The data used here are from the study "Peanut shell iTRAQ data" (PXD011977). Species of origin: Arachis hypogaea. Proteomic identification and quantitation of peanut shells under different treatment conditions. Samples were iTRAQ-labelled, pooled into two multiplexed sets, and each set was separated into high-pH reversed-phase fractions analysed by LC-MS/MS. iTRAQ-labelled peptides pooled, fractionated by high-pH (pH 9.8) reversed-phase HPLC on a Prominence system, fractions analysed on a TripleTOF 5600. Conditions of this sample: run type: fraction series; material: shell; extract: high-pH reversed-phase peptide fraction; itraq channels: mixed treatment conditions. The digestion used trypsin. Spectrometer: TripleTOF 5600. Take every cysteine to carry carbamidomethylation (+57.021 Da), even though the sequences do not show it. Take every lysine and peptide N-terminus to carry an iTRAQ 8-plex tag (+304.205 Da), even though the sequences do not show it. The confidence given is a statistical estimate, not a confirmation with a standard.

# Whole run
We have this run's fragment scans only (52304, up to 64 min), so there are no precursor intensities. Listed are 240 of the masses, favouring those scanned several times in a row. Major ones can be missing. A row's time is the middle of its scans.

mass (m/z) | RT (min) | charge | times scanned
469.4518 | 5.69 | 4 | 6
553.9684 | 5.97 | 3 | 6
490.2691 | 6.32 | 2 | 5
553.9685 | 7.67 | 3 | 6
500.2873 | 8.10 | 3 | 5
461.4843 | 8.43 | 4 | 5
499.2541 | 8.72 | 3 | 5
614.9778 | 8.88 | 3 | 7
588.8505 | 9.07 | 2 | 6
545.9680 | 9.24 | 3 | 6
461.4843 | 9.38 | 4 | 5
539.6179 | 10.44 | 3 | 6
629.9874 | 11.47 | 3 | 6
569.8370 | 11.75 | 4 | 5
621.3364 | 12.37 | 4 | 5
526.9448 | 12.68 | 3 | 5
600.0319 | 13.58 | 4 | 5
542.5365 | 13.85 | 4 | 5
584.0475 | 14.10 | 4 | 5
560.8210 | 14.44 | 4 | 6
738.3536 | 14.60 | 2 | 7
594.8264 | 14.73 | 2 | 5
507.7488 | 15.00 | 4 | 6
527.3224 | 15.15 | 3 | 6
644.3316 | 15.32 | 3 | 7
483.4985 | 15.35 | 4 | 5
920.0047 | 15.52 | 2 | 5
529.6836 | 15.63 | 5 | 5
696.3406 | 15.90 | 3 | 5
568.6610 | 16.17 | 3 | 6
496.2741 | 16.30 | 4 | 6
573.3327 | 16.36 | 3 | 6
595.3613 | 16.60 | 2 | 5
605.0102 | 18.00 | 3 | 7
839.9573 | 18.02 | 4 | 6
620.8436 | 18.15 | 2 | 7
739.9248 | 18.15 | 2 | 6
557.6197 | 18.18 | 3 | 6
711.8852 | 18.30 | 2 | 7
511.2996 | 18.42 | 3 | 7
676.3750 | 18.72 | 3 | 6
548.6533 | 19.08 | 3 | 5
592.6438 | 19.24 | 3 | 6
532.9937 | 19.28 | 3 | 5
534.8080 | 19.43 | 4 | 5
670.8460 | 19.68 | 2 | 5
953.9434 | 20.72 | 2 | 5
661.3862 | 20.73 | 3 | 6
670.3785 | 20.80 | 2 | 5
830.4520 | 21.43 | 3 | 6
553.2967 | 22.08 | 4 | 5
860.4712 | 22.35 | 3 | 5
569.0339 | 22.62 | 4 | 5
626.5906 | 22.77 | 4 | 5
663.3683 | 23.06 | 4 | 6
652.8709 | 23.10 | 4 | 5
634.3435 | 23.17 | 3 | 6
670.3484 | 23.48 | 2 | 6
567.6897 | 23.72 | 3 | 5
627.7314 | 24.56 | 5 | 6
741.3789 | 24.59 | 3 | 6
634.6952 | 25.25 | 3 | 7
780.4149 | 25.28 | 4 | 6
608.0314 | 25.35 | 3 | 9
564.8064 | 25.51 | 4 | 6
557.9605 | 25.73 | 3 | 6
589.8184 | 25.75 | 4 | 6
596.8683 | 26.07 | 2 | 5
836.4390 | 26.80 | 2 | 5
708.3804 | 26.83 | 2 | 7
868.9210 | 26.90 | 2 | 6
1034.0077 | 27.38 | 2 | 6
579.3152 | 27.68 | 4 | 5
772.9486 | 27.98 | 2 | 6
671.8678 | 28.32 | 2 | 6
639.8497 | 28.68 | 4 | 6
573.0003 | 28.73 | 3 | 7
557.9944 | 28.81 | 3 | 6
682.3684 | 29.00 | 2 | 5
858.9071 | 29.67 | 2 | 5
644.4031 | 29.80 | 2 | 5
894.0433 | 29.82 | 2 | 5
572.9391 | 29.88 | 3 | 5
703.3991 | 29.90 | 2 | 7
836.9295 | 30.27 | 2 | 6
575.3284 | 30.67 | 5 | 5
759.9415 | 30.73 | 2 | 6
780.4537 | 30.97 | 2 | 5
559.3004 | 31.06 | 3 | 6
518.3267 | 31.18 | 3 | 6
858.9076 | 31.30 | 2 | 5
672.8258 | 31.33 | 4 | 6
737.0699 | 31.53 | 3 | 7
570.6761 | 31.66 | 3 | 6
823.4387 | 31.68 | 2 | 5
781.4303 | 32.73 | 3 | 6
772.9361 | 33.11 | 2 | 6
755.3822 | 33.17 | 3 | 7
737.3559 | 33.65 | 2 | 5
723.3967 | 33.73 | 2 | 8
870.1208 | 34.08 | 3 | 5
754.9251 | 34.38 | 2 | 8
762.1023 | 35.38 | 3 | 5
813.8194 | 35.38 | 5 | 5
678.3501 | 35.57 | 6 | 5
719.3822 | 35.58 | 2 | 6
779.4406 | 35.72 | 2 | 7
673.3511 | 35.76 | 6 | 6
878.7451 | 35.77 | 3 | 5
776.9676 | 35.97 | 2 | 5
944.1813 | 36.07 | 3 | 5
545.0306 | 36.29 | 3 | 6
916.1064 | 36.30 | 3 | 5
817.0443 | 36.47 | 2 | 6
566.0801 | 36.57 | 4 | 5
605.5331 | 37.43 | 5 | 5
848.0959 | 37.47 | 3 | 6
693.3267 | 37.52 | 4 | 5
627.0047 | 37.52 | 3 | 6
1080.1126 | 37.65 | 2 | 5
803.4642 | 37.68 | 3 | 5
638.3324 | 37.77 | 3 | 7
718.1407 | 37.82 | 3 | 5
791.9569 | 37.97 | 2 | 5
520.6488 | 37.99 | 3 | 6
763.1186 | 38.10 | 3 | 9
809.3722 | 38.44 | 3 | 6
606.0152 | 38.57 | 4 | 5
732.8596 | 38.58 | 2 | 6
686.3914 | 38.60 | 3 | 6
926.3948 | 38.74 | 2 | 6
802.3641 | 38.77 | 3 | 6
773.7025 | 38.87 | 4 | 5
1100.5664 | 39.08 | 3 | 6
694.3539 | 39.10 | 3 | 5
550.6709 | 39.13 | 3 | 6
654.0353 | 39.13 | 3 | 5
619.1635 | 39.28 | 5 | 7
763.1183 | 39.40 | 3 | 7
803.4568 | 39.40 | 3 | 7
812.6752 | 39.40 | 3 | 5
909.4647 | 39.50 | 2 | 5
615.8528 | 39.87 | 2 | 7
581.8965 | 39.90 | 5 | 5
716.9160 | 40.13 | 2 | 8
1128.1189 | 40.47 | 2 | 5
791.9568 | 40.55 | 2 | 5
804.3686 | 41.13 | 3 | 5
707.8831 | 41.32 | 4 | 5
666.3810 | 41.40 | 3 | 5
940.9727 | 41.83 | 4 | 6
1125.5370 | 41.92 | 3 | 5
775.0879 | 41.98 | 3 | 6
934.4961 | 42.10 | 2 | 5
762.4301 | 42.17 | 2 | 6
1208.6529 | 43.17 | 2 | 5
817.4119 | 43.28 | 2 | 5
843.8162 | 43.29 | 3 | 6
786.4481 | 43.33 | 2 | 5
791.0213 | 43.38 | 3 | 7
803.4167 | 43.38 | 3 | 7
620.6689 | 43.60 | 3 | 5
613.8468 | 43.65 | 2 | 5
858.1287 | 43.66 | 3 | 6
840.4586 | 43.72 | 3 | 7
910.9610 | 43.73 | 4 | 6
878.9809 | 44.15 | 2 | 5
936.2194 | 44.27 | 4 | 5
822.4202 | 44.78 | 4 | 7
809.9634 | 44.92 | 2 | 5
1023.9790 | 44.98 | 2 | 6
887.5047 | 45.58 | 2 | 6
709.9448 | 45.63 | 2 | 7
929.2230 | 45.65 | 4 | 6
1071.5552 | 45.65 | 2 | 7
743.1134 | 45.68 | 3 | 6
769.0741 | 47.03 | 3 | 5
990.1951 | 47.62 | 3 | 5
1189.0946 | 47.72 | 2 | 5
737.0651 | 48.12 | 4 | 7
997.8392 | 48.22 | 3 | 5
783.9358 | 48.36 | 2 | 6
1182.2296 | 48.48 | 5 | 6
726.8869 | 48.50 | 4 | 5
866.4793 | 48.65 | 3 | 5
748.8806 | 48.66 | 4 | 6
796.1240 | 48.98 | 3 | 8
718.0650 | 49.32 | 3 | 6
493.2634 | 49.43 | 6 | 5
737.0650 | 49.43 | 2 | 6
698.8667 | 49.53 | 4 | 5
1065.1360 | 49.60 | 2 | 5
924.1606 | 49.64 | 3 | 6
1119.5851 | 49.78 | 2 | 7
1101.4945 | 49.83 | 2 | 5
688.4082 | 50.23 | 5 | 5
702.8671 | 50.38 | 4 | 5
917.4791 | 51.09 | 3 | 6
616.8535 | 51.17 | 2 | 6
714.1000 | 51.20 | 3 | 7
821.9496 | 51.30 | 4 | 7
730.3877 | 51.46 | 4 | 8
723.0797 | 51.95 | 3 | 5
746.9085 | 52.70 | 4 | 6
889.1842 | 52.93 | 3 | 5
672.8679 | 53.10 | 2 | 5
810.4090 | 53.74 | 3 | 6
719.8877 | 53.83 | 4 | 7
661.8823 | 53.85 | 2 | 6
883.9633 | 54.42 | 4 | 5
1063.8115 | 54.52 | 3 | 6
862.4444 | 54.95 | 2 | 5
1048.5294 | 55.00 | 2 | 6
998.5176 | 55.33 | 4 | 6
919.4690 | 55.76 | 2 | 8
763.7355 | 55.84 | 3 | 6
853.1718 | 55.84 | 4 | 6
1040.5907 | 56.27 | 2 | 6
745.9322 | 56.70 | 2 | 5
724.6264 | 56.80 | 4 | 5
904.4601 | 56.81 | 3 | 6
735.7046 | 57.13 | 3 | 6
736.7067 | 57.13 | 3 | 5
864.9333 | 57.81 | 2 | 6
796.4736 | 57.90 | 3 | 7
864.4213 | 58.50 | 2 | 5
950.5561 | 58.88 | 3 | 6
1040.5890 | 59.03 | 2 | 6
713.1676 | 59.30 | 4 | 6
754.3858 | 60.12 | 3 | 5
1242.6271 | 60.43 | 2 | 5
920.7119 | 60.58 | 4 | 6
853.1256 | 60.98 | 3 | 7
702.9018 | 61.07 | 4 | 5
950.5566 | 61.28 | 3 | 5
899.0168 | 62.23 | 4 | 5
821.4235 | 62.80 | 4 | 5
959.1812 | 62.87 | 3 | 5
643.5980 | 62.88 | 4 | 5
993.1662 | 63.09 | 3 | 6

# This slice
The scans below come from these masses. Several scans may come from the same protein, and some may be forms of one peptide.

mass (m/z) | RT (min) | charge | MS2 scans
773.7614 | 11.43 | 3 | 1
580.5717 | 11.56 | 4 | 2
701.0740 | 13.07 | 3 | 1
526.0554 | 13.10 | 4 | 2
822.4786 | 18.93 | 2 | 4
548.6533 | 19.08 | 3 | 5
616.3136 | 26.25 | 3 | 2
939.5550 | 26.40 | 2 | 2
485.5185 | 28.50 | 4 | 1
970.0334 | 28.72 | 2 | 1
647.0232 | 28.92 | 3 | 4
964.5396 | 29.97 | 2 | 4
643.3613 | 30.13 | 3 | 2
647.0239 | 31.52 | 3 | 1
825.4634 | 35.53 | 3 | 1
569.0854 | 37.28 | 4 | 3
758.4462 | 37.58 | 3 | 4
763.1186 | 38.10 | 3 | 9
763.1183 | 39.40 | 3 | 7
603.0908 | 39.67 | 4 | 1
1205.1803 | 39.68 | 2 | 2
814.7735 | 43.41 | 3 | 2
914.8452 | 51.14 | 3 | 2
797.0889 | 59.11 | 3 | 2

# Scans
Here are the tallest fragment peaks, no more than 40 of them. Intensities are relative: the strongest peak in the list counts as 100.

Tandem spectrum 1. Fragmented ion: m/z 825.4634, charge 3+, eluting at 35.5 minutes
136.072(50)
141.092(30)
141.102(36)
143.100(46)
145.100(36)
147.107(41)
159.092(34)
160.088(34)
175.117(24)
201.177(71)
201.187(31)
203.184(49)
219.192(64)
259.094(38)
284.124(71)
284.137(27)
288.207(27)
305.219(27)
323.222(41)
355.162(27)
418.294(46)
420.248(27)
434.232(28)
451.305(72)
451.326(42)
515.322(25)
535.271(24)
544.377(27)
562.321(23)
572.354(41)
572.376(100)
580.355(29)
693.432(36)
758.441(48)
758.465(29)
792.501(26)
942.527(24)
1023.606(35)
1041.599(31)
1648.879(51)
Match: PAVWPSVPADASAEVLEK (90%)
Peak labels: imm W (159.092); int(PAD) (284.124); y1 (451.326); a3 (544.377); b3 (572.376); y2 (580.355); y3 (693.432); b4 (758.441); y4 (792.501); b6 (942.527); b7-H2O (1023.606); b7 (1041.599)

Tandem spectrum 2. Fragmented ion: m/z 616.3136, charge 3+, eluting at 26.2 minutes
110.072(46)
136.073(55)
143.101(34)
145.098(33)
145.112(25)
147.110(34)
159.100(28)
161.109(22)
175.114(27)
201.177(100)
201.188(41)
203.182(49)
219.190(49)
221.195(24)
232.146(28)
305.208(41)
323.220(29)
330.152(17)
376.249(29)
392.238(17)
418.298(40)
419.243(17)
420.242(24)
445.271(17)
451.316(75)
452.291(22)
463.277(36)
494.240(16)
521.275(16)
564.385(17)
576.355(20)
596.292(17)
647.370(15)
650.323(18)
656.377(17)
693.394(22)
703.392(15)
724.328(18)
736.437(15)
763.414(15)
Match: ASLSAGNAFETFDGR (90%)
Peak labels: b1 (376.249); b2-H2O (445.271); b2 (463.277); y4 (494.240); b3 (576.355); y6 (724.328)

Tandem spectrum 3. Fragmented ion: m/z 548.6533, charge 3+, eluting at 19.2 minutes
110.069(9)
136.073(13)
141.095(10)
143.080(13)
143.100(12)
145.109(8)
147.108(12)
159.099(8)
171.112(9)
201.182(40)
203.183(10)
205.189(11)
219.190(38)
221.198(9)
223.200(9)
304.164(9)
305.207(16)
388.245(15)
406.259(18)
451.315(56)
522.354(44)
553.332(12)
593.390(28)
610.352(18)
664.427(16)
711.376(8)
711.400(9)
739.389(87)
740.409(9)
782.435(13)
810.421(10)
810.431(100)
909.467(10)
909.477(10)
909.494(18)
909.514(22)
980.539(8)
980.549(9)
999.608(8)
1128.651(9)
Match: TFGEAVAAAAK (99%)
Peak labels: int(AA) (143.080); int(AV) (171.112); b1 (406.259); y1 (451.315); y2 (522.354); b2 (553.332); y3 (593.390); b3 (610.352); y4 (664.427); a4 (711.400); b4 (739.389); a5 (782.435); b5 (810.431); b6 (909.494); b7 (980.539)

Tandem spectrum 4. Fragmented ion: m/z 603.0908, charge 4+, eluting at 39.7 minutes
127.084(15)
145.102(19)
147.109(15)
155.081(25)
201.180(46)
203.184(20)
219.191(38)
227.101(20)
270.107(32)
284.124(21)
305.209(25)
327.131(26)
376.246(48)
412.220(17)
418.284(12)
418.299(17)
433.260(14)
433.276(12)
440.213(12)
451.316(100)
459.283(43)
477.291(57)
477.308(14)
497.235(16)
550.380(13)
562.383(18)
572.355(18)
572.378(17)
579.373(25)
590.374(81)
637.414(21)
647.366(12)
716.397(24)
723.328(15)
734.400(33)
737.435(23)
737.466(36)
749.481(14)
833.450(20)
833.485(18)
Match: ATLFPGDGIGPEIAESVK (90%)
Peak labels: int(PGD) (270.107); int(GPE) (284.124); tag ion (305.209); b1 (376.246); int(PGDGI) (440.213); y1 (451.316); b2-H2O (459.283); b2 (477.291); y2 (550.380); a3 (562.383); b3 (590.374); y3 (637.414); b4 (737.435)

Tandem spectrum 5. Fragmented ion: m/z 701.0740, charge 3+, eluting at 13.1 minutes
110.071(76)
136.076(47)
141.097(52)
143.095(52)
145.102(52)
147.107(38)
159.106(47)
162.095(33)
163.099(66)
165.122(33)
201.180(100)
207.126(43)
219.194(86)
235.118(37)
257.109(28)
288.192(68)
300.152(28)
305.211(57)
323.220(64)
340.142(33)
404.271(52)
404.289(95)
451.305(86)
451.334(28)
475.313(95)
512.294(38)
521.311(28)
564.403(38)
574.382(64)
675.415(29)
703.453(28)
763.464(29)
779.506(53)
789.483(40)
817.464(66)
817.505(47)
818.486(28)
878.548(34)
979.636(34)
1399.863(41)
Match: VAVENPHATVSQLK (99%)
Peak labels: imm H (110.071); int(AVE) (300.152); tag ion (305.211); b1 (404.289); b2 (475.313); y2 (564.403); b3 (574.382); y4 (779.506); b5 (817.464); y5 (878.548)

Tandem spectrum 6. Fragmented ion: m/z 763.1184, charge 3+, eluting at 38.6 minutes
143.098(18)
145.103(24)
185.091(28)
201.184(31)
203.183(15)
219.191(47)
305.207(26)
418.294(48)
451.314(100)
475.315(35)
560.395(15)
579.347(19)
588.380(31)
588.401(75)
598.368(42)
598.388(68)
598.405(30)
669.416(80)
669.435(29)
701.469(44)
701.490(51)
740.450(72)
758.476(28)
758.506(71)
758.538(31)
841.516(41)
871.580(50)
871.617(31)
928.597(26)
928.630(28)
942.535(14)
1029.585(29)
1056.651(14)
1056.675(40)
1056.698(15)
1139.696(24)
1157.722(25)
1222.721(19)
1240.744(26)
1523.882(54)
Match: IGLIGLGQTTSTTAAFK (99%)
Peak labels: b1 (418.294); y1 (451.314); b2 (475.315); b3 (588.401); y2 (598.388); y3 (669.416); b4 (701.490); y4 (740.450); b5 (758.506); y5 (841.516); b6 (871.580); b7 (928.597); y7 (1029.585); b8 (1056.675); b9-H2O (1139.696); b9 (1157.722); b10-H2O (1240.744)

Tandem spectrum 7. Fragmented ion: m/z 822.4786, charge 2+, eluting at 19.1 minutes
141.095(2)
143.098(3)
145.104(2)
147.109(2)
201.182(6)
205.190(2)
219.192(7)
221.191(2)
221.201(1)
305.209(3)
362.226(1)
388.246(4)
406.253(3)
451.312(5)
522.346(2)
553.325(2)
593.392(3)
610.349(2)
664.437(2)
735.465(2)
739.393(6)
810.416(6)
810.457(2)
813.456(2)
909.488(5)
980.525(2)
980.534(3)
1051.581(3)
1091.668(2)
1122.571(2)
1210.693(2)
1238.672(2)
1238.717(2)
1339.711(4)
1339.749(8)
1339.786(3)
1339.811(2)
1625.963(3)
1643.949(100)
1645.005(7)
The same neutral mass as scan 3, in a different charge state and at about the same time. The peaks in common include that scan's b4, b5, b6, b7, y1, y2, y3 and y4.
Match: TFGEAVAAAAK (99%)
Peak labels: tag ion (305.209); b1 (406.253); y1 (451.312); y2 (522.346); b2 (553.325); y3 (593.392); b3 (610.349); y4 (664.437); y5 (735.465); b4 (739.393); b5 (810.416); b6 (909.488); b7 (980.534); b8 (1051.581); y10 (1238.717); parent (1643.949)

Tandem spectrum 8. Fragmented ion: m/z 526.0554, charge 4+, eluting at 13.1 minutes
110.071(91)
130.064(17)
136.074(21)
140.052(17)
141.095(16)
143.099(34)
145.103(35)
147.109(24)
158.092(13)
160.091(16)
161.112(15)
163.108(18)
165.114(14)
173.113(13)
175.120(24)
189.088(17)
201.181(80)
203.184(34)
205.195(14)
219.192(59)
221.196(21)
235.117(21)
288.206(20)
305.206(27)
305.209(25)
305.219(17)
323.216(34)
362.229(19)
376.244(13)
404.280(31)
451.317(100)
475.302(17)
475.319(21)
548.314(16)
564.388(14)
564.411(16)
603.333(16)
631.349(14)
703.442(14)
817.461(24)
Same neutral mass as scan 5, at another charge and at about the same time. Shared peaks include that scan's b1, b2, b5 and y2.
Match: VAVENPHATVSQLK (90%)
Peak labels: imm H (110.071); b1 (404.280); y1 (451.317); b2 (475.319); y2 (564.411); b9-H2O^2+ (603.333); b4 (703.442); b5 (817.461)

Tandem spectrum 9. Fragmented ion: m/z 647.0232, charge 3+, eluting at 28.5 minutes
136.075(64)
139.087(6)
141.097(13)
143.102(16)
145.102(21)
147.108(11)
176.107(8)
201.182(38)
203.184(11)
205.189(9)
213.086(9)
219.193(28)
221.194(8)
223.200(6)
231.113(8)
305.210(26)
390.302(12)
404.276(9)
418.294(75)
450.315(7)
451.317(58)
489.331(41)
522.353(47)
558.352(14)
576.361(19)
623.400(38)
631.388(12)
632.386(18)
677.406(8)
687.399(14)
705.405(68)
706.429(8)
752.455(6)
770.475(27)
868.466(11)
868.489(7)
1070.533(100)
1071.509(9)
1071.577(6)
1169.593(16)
Match: IASEYSDVFTAK (99%)
Peak labels: imm Y (136.075); tag ion (305.210); a1 (390.302); b1 (418.294); y1 (451.317); b2 (489.331); y2 (522.353); b3-H2O (558.352); b3 (576.361); y3 (623.400); a4 (677.406); b4-H2O (687.399); b4 (705.405); y4-H2O (752.455); y4 (770.475); b5 (868.466); b7 (1070.533); b8 (1169.593)

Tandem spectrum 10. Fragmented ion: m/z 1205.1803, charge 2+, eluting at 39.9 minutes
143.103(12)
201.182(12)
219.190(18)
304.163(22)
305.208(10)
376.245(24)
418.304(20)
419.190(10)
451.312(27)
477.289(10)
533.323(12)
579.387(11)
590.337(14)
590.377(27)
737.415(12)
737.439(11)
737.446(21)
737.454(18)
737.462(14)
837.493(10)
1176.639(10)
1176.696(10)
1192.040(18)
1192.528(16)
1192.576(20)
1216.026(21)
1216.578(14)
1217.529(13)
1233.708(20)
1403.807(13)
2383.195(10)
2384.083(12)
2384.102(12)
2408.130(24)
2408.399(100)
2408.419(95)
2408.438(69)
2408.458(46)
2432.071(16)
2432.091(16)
Same neutral mass as scan 4, in a different charge state and at about the same time. Shared peaks include that scan's b1, b2, b3, b4 and y1.
Match: ATLFPGDGIGPEIAESVK (99%)
Peak labels: tag ion (305.208); b1 (376.245); y1 (451.312); b2 (477.289); b3 (590.377); b4 (737.446); y5 (837.493); b9 (1176.639); y8 (1176.696); y9 (1233.708); y11 (1403.807)

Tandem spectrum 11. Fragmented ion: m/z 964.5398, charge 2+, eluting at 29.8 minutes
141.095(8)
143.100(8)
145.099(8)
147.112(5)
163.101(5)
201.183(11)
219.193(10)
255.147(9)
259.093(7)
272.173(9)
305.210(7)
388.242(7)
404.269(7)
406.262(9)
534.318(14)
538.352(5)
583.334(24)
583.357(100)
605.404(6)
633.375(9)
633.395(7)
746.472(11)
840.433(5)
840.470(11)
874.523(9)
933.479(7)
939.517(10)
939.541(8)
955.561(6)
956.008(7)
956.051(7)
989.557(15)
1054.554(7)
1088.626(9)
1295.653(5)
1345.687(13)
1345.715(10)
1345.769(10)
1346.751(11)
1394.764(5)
Match: TQVLQDVAADPTLPR (99%)
Peak labels: y2-NH3 (255.147); y2 (272.173); tag ion (305.210); b1 (406.262); b2 (534.318); y5 (583.357); a3 (605.404); b3 (633.395); b4 (746.472); y8 (840.470); b5 (874.523); y9 (939.517); b6 (989.557); y10 (1054.554); b7 (1088.626); b10 (1345.715); y13 (1394.764)

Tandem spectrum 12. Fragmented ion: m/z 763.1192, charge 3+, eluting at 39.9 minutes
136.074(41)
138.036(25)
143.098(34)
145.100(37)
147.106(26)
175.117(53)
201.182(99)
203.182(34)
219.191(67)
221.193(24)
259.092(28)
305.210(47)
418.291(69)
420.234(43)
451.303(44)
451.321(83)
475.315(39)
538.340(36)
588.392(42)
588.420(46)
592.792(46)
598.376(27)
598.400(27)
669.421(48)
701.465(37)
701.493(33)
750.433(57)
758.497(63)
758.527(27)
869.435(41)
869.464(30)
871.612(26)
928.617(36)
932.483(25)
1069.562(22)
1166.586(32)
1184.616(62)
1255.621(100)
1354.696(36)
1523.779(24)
The same precursor as scan 6. Recurring here: scan 6's b2, b3, b4, b5, b7, y1, y2 and y3.
Match: IGLIGLGQTTSTTAAFK (99%)
Peak labels: tag ion (305.210); b1 (418.291); y1 (451.321); b2 (475.315); b3 (588.392); y2 (598.376); y3 (669.421); b4 (701.493); b5 (758.497); b7 (928.617)

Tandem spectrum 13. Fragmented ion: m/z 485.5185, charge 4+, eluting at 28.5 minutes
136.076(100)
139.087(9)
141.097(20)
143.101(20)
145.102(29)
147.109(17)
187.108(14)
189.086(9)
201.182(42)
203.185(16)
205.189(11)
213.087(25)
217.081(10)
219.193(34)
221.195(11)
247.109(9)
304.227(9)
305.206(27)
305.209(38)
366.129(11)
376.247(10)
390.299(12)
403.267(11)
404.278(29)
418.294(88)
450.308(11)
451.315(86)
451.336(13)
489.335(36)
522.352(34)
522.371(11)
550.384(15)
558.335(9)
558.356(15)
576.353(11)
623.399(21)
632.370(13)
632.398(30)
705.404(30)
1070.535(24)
Same neutral mass as scan 9, at another charge and at about the same time. Shared peaks include that scan's b1, b2, b4, y1, y2 and y3.
Match: IASEYSDVFTAK (99%)
Peak labels: imm Y (136.076); int(SE-CO) (189.086); int(SE) (217.081); tag ion (305.209); int(YSD) (366.129); a1 (390.299); b1 (418.294); y1 (451.315); b2 (489.335); y2 (522.352); b3-H2O (558.356); y3 (623.399); b4 (705.404)

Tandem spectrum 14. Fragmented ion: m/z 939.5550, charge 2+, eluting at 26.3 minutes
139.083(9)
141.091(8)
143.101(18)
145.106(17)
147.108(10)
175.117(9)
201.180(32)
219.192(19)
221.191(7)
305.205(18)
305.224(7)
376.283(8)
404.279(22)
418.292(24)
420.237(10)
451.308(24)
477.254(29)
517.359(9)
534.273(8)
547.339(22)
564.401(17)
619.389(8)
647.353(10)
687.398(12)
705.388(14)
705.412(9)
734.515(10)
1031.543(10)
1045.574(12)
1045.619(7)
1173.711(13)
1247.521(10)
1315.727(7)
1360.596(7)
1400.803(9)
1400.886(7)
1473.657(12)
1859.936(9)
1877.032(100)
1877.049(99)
Match: LEASPDNIGILK (99%)
Peak labels: b1 (418.292); b2 (547.339); y2 (564.401); b4-H2O (687.398); b4 (705.412); y4 (734.515); b7 (1031.543); y8 (1173.711)

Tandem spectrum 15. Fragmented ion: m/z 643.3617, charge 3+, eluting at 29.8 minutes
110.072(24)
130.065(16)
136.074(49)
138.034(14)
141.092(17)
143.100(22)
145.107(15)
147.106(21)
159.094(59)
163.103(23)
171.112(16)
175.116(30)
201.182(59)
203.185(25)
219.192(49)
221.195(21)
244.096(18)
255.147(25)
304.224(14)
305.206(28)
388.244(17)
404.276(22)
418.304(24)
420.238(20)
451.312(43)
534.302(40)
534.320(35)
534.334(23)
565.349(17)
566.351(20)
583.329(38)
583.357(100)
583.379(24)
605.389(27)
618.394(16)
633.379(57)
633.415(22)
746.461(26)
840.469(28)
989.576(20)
The same neutral mass as scan 11, at another charge and at about the same time. Recurring here: that scan's b2, b3, b4, b6, y5 and y8.
Match: TQVLQDVAADPTLPR (99%)
Peak labels: y1 (175.116); y2-NH3 (255.147); b2 (534.320); y5-H2O (565.349); y5 (583.357); a3 (605.389); b3 (633.379); b4 (746.461); y8 (840.469); b6 (989.576)

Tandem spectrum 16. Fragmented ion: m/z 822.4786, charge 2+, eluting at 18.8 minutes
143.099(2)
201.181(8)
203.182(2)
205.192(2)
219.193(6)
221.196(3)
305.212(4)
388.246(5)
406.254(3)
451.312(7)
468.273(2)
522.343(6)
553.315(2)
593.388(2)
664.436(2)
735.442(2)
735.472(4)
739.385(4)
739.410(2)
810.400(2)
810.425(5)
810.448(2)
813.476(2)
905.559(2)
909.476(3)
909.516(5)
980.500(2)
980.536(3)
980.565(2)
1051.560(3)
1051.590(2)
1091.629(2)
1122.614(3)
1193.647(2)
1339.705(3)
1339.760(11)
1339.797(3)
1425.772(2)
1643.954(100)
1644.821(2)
Same precursor as scan 7 and at about the same time. Recurring here: that scan's b5, b7, b8, y1, y2, y3, y4 and y5.
Match: TFGEAVAAAAK (99%)
Peak labels: tag ion (305.212); b1 (406.254); y1 (451.312); y2 (522.343); b2 (553.315); y3 (593.388); y4 (664.436); y5 (735.472); b4 (739.385); b5 (810.425); parent-H2O^2+ (813.476); y7 (905.559); b6 (909.516); b7 (980.536); b8 (1051.560); y9 (1091.629); b9 (1122.614); b10 (1193.647); parent (1643.954)

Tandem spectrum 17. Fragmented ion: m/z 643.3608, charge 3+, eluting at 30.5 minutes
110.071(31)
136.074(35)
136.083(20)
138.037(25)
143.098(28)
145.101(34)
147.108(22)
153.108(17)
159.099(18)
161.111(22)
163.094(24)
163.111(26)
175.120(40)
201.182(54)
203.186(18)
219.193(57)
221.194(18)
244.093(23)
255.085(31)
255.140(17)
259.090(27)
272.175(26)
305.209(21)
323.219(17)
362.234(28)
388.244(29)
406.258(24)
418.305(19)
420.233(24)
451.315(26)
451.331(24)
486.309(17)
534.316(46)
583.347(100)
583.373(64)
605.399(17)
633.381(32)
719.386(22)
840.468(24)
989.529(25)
Same precursor as scan 15. Recurring here: scan 15's b2, b3, y1, y5 and y8.
Match: TQVLQDVAADPTLPR (99%)
Peak labels: y1 (175.120); y2 (272.175); b1 (406.258); y4 (486.309); b2 (534.316); y5 (583.347); a3 (605.399); b3 (633.381); y8 (840.468)

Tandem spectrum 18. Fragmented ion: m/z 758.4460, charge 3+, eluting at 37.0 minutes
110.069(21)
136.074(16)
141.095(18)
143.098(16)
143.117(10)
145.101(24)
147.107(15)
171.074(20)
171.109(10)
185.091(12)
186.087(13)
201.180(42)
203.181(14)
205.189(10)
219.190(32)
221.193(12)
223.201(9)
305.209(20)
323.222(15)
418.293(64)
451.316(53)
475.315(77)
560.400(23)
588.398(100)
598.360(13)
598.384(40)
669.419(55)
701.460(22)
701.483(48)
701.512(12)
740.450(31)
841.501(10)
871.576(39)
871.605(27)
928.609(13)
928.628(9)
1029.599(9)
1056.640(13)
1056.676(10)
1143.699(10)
Match: IGLIGLGQSTSTTAAFK (99%)
Peak labels: int(GQ) (186.087); tag ion (305.209); b1 (418.293); y1 (451.316); b2 (475.315); a3 (560.400); b3 (588.398); y2 (598.384); y3 (669.419); b4 (701.483); y4 (740.450); y5 (841.501); b7 (928.609); y7 (1029.599); b8 (1056.676); b9 (1143.699)

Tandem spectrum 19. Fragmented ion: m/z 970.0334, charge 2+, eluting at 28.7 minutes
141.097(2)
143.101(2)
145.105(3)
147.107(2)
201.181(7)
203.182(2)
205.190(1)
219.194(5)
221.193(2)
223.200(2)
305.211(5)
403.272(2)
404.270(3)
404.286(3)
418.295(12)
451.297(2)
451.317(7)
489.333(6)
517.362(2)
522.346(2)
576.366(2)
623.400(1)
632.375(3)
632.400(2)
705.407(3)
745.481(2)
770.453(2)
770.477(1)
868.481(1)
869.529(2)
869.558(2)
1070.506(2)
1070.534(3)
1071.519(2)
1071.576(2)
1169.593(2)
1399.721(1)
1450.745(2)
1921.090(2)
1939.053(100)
Same neutral mass as scan 9, in a different charge state and at about the same time. Recurring here: scan 9's b4, b5, b7, b8, y1, y2, y3 and y4.
Match: IASEYSDVFTAK (99%)
Peak labels: tag ion (305.211); b1 (418.295); y1 (451.317); b2 (489.333); y2 (522.346); b3 (576.366); y3 (623.400); b4 (705.407); y4 (770.477); b5 (868.481); y5 (869.529); b7 (1070.534); b8 (1169.593); b10-H2O (1399.721); y10 (1450.745); parent (1939.053)

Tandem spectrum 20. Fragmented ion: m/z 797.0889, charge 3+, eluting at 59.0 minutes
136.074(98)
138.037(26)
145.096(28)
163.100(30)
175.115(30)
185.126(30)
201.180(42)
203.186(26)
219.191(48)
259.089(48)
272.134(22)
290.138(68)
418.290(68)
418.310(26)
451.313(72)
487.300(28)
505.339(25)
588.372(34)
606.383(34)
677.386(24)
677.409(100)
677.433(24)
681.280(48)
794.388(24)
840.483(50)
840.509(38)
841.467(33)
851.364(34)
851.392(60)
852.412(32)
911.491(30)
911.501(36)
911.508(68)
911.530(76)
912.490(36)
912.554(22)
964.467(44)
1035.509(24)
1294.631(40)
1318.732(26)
Match: LSTAYAIATGTALGIFEDN[Deamidated]R (98%)
Peak labels: imm Y (136.074); int(AI) (185.126); y2-H2O (272.134); b1 (418.290); b3-H2O (588.372); b3 (606.383); b4 (677.409); y5 (681.280); b5 (840.483); y7 (851.392); b6 (911.508); y8 (964.467); y9 (1035.509); y12 (1294.631)

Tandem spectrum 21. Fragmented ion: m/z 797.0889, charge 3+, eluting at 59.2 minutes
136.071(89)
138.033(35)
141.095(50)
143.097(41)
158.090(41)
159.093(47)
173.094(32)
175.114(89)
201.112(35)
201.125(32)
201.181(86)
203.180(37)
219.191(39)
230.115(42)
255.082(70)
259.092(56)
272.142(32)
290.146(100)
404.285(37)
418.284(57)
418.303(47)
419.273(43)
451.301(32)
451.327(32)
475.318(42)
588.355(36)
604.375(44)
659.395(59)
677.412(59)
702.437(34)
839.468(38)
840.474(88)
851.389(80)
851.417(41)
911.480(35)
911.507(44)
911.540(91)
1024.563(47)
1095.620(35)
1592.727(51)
Same precursor as scan 20 and at about the same time. The peaks in common include scan 20's b4, b5, b6 and y7.
Match: LSTAYAIATGTALGIFEDN[Deamidated]R (90%)
Peak labels: y1-NH3 (158.090); int(ATG) (230.115); y2 (290.146); b3-H2O (588.355); b4-H2O (659.395); b4 (677.412); b5 (840.474); y7 (851.389); b6 (911.507); b8 (1095.620)

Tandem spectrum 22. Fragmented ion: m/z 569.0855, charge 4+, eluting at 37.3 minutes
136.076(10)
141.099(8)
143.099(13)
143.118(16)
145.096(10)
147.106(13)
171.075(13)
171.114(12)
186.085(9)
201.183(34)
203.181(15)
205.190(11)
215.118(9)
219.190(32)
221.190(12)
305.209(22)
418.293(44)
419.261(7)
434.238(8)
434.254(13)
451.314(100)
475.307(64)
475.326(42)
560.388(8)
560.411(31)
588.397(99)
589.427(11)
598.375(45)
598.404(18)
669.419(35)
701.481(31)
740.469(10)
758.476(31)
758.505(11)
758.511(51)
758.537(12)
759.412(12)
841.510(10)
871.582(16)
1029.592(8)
Same neutral mass as scan 18, at another charge and at about the same time. Shared peaks include that scan's b2, b3, b4, y1, y2, y3, y5 and y7.
Match: IGLIGLGQSTSTTAAFK (99%)
Peak labels: int(GQ) (186.085); tag ion (305.209); b1 (418.293); y1 (451.314); b2 (475.326); a3 (560.411); b3 (588.397); y2 (598.375); y3 (669.419); b4 (701.481); y4 (740.469); b5 (758.505); y5 (841.510); b6 (871.582); y7 (1029.592)

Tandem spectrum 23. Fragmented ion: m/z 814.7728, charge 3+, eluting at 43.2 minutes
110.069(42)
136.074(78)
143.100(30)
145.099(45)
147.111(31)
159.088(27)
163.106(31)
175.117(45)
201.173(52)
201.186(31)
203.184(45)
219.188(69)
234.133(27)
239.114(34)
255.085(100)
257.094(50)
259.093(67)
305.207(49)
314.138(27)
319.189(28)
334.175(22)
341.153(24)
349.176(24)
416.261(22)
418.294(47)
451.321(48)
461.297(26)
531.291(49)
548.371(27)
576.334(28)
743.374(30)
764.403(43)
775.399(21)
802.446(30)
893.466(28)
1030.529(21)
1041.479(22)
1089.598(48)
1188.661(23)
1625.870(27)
Match: no reliable match

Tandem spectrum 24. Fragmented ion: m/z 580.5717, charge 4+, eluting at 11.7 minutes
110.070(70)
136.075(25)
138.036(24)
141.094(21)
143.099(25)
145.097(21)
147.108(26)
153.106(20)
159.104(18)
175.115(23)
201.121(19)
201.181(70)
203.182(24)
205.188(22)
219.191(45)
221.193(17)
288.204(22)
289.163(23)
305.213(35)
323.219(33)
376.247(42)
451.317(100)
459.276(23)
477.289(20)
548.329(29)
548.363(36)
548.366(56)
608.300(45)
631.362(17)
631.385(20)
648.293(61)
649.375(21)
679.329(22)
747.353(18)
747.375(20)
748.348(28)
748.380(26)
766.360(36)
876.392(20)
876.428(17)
Match: ATATLGLTHPSNTDSPK (90%)
Peak labels: imm H (110.070); b1 (376.247); y1 (451.317); b2 (477.289); b3 (548.329); y2 (548.366); b4-H2O (631.362); b4 (649.375)
Likely co-fragmented peptide: MGDASVEVTEENR/3 at m/z 580.95, with b3 (608.300); y5 (648.293); b4 (679.329); y6 (747.353); b5 (766.360); y7 (876.392)

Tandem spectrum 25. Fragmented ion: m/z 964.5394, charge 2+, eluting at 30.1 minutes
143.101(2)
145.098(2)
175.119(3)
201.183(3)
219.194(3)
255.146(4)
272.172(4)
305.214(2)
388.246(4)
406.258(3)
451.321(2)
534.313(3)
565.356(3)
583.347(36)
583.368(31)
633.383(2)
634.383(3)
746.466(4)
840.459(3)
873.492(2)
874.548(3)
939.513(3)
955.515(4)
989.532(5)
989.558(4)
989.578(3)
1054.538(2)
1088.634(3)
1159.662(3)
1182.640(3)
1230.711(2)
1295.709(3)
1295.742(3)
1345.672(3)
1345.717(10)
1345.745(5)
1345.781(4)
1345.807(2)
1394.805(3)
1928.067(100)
Same precursor as scan 11 and at about the same time. The peaks in common include scan 11's b6, b7, b10, y2, y5, y8, y9 and y10.
Match: TQVLQDVAADPTLPR (99%)
Peak labels: y1 (175.119); y2-NH3 (255.146); y2 (272.172); tag ion (305.214); b1 (406.258); b2 (534.313); y5-H2O (565.356); y5 (583.347); b3 (633.383); b4 (746.466); y8 (840.459); y9 (939.513); b6 (989.558); y10 (1054.538); b7 (1088.634); b8 (1159.662); b9 (1230.711); y12 (1295.709); b10 (1345.717); parent (1928.067)

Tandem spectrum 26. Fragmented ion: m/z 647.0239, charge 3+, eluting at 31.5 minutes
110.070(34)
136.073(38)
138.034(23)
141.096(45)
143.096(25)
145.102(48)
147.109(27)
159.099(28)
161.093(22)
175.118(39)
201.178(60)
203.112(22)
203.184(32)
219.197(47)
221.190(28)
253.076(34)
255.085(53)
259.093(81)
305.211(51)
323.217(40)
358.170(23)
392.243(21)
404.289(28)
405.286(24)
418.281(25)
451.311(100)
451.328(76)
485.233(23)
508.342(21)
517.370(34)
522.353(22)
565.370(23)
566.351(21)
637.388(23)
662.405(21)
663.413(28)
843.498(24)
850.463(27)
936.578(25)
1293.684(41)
Match: IASEYSDVFTAK (60%) or something unlisted (40%)
Peak labels: imm Y (136.073); tag ion (305.211); y1 (451.311); y2 (522.353); b5-H2O (850.463)

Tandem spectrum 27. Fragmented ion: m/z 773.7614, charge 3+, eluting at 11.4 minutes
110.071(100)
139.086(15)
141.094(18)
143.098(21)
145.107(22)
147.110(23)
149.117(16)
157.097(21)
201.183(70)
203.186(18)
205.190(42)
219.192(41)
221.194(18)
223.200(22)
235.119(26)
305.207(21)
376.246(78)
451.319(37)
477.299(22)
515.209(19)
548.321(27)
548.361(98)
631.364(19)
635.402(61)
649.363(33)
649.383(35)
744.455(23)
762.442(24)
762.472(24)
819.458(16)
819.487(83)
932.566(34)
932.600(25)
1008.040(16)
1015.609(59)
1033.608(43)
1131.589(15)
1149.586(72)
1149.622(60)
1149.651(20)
The same neutral mass as scan 24, at another charge and at about the same time. Shared peaks include scan 24's b1, b2, b4, y1 and y2.
Match: ATATLGLTHPSNTDSPK (99%)
Peak labels: imm H (110.071); int(HP) (235.119); b1 (376.246); y1 (451.319); b2 (477.299); int(PSNTD) (515.209); y2 (548.361); b4-H2O (631.364); y3 (635.402); b4 (649.383); b5-H2O (744.455); b5 (762.472); b6 (819.487); b7 (932.566); b8-H2O (1015.609); b8 (1033.608); y8-H2O (1131.589); y8 (1149.622)

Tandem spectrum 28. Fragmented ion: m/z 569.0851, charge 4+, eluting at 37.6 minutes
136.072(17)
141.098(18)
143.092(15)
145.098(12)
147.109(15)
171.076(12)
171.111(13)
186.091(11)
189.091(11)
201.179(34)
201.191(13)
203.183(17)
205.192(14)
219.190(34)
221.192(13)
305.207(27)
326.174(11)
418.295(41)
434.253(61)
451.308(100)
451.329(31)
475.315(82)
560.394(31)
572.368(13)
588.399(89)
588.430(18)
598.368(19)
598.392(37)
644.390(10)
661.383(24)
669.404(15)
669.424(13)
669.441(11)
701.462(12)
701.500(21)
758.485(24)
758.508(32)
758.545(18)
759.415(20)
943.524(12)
The same precursor as scan 22 and at about the same time. The peaks in common include scan 22's b1, b2, b3, b5 and y3.
Match: IGLIGLGQSTSTTAAFK (90%)
Peak labels: b1 (418.295); b2 (475.315); b3 (588.399); y2 (598.392); y3 (669.424); b4 (701.500); b5 (758.508)

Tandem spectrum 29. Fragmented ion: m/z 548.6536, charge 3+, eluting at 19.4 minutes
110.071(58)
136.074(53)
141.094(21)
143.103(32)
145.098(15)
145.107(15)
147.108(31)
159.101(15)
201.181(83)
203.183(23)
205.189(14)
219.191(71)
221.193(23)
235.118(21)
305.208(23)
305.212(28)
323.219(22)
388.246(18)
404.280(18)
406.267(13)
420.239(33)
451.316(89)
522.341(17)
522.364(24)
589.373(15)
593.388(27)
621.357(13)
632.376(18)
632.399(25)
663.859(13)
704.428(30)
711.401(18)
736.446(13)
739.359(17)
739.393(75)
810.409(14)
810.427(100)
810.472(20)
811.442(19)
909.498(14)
The same precursor as scan 3 and at about the same time. The peaks in common include that scan's b1, b4, b5, b6, y1, y2 and y3.
Match: TFGEAVAAAAK (99%)
Peak labels: tag ion (305.212); b1 (406.267); y1 (451.316); y2 (522.364); y3 (593.388); a4 (711.401); b4 (739.393); b5 (810.427); b6 (909.498)

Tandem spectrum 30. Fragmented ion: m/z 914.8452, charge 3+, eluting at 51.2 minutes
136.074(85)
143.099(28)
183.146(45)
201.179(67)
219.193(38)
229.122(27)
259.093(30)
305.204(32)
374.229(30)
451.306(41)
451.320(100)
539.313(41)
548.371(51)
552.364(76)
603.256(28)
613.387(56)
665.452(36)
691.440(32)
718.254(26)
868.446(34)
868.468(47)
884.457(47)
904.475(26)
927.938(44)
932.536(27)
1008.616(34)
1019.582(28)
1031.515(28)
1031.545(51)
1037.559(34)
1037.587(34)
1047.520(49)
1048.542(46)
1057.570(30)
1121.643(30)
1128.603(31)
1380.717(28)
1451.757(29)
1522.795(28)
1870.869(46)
Match: no reliable match

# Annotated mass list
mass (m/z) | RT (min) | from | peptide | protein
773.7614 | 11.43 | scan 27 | ATATLGLTHPSNTDSPK | Cytosol aminopeptidase domain-containing protein (A0A445EN18)
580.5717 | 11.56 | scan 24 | ATATLGLTHPSNTDSPK | Cytosol aminopeptidase domain-containing protein (A0A445EN18)
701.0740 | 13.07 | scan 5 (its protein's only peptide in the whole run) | VAVENPHATVSQLK | MPN domain-containing protein (A0A444YHY9) (rests on one peptide)
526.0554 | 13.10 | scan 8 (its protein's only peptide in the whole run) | VAVENPHATVSQLK | MPN domain-containing protein (A0A444YHY9) (rests on one peptide)
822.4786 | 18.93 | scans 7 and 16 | TFGEAVAAAAK | Cytosol aminopeptidase domain-containing protein (A0A445EN18)
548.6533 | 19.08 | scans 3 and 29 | TFGEAVAAAAK | Cytosol aminopeptidase domain-containing protein (A0A445EN18)
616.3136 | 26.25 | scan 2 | ASLSAGNAFETFDGR | Trafficking protein particle complex II-specific subunit 130 homolog (A0A444Y4L4)
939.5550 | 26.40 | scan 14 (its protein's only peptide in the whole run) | LEASPDNIGILK | Thioredoxin-like protein Clot (A0A444Y1T0) (rests on one peptide)
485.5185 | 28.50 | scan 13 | IASEYSDVFTAK | Cytosol aminopeptidase domain-containing protein (A0A445EN18)
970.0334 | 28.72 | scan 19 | IASEYSDVFTAK | Cytosol aminopeptidase domain-containing protein (A0A445EN18)
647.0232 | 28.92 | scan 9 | IASEYSDVFTAK | Cytosol aminopeptidase domain-containing protein (A0A445EN18)
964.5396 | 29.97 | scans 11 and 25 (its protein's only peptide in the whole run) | TQVLQDVAADPTLPR | TFIIS-type domain-containing protein (A0A444WPF1) (rests on one peptide)
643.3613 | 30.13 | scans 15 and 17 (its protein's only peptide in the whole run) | TQVLQDVAADPTLPR | TFIIS-type domain-containing protein (A0A444WPF1) (rests on one peptide)
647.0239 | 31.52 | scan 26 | IASEYSDVFTAK (uncertain) | Cytosol aminopeptidase domain-containing protein (A0A445EN18), if the peptide is right
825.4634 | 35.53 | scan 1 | PAVWPSVPADASAEVLEK | Trafficking protein particle complex II-specific subunit 130 homolog (A0A444Y4L4)
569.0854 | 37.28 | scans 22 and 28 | IGLIGLGQSTSTTAAFK | a variant or close relative of Cytosol aminopeptidase domain-containing protein (A0A445EN18)
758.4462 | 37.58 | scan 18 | IGLIGLGQSTSTTAAFK | a variant or close relative of Cytosol aminopeptidase domain-containing protein (A0A445EN18)
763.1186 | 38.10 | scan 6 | IGLIGLGQTTSTTAAFK | Cytosol aminopeptidase domain-containing protein (A0A445EN18)
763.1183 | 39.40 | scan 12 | IGLIGLGQTTSTTAAFK | Cytosol aminopeptidase domain-containing protein (A0A445EN18)
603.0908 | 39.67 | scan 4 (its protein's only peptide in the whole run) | ATLFPGDGIGPEIAESVK | Isopropylmalate dehydrogenase-like domain-containing protein (A0A445E6U6) (rests on one peptide)
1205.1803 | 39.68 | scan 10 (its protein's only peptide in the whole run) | ATLFPGDGIGPEIAESVK | Isopropylmalate dehydrogenase-like domain-containing protein (A0A445E6U6) (rests on one peptide)
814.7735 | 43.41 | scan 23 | unlabelled | -
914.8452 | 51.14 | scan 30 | unlabelled | -
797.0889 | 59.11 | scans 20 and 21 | LSTAYAIATGTALGIFEDN[Deamidated]R | Cytosol aminopeptidase domain-containing protein (A0A445EN18)

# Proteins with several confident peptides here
- Scans 1 and 2: 2 peptides of Trafficking protein particle complex II-specific subunit 130 homolog (Ahy_B08g092787, A0A444Y4L4). These scans cover residues 477-494 and 531-545 of its 1315 residues.
- Scans 3, 6, 7, 9, 12, 13, 16, 18, 19, 20, 21, 22, 24, 27, 28 and 29: 6 peptides of Cytosol aminopeptidase domain-containing protein (Ahy_A01g001368, A0A445EN18) or of its close relatives. Scan 26 may belong here too.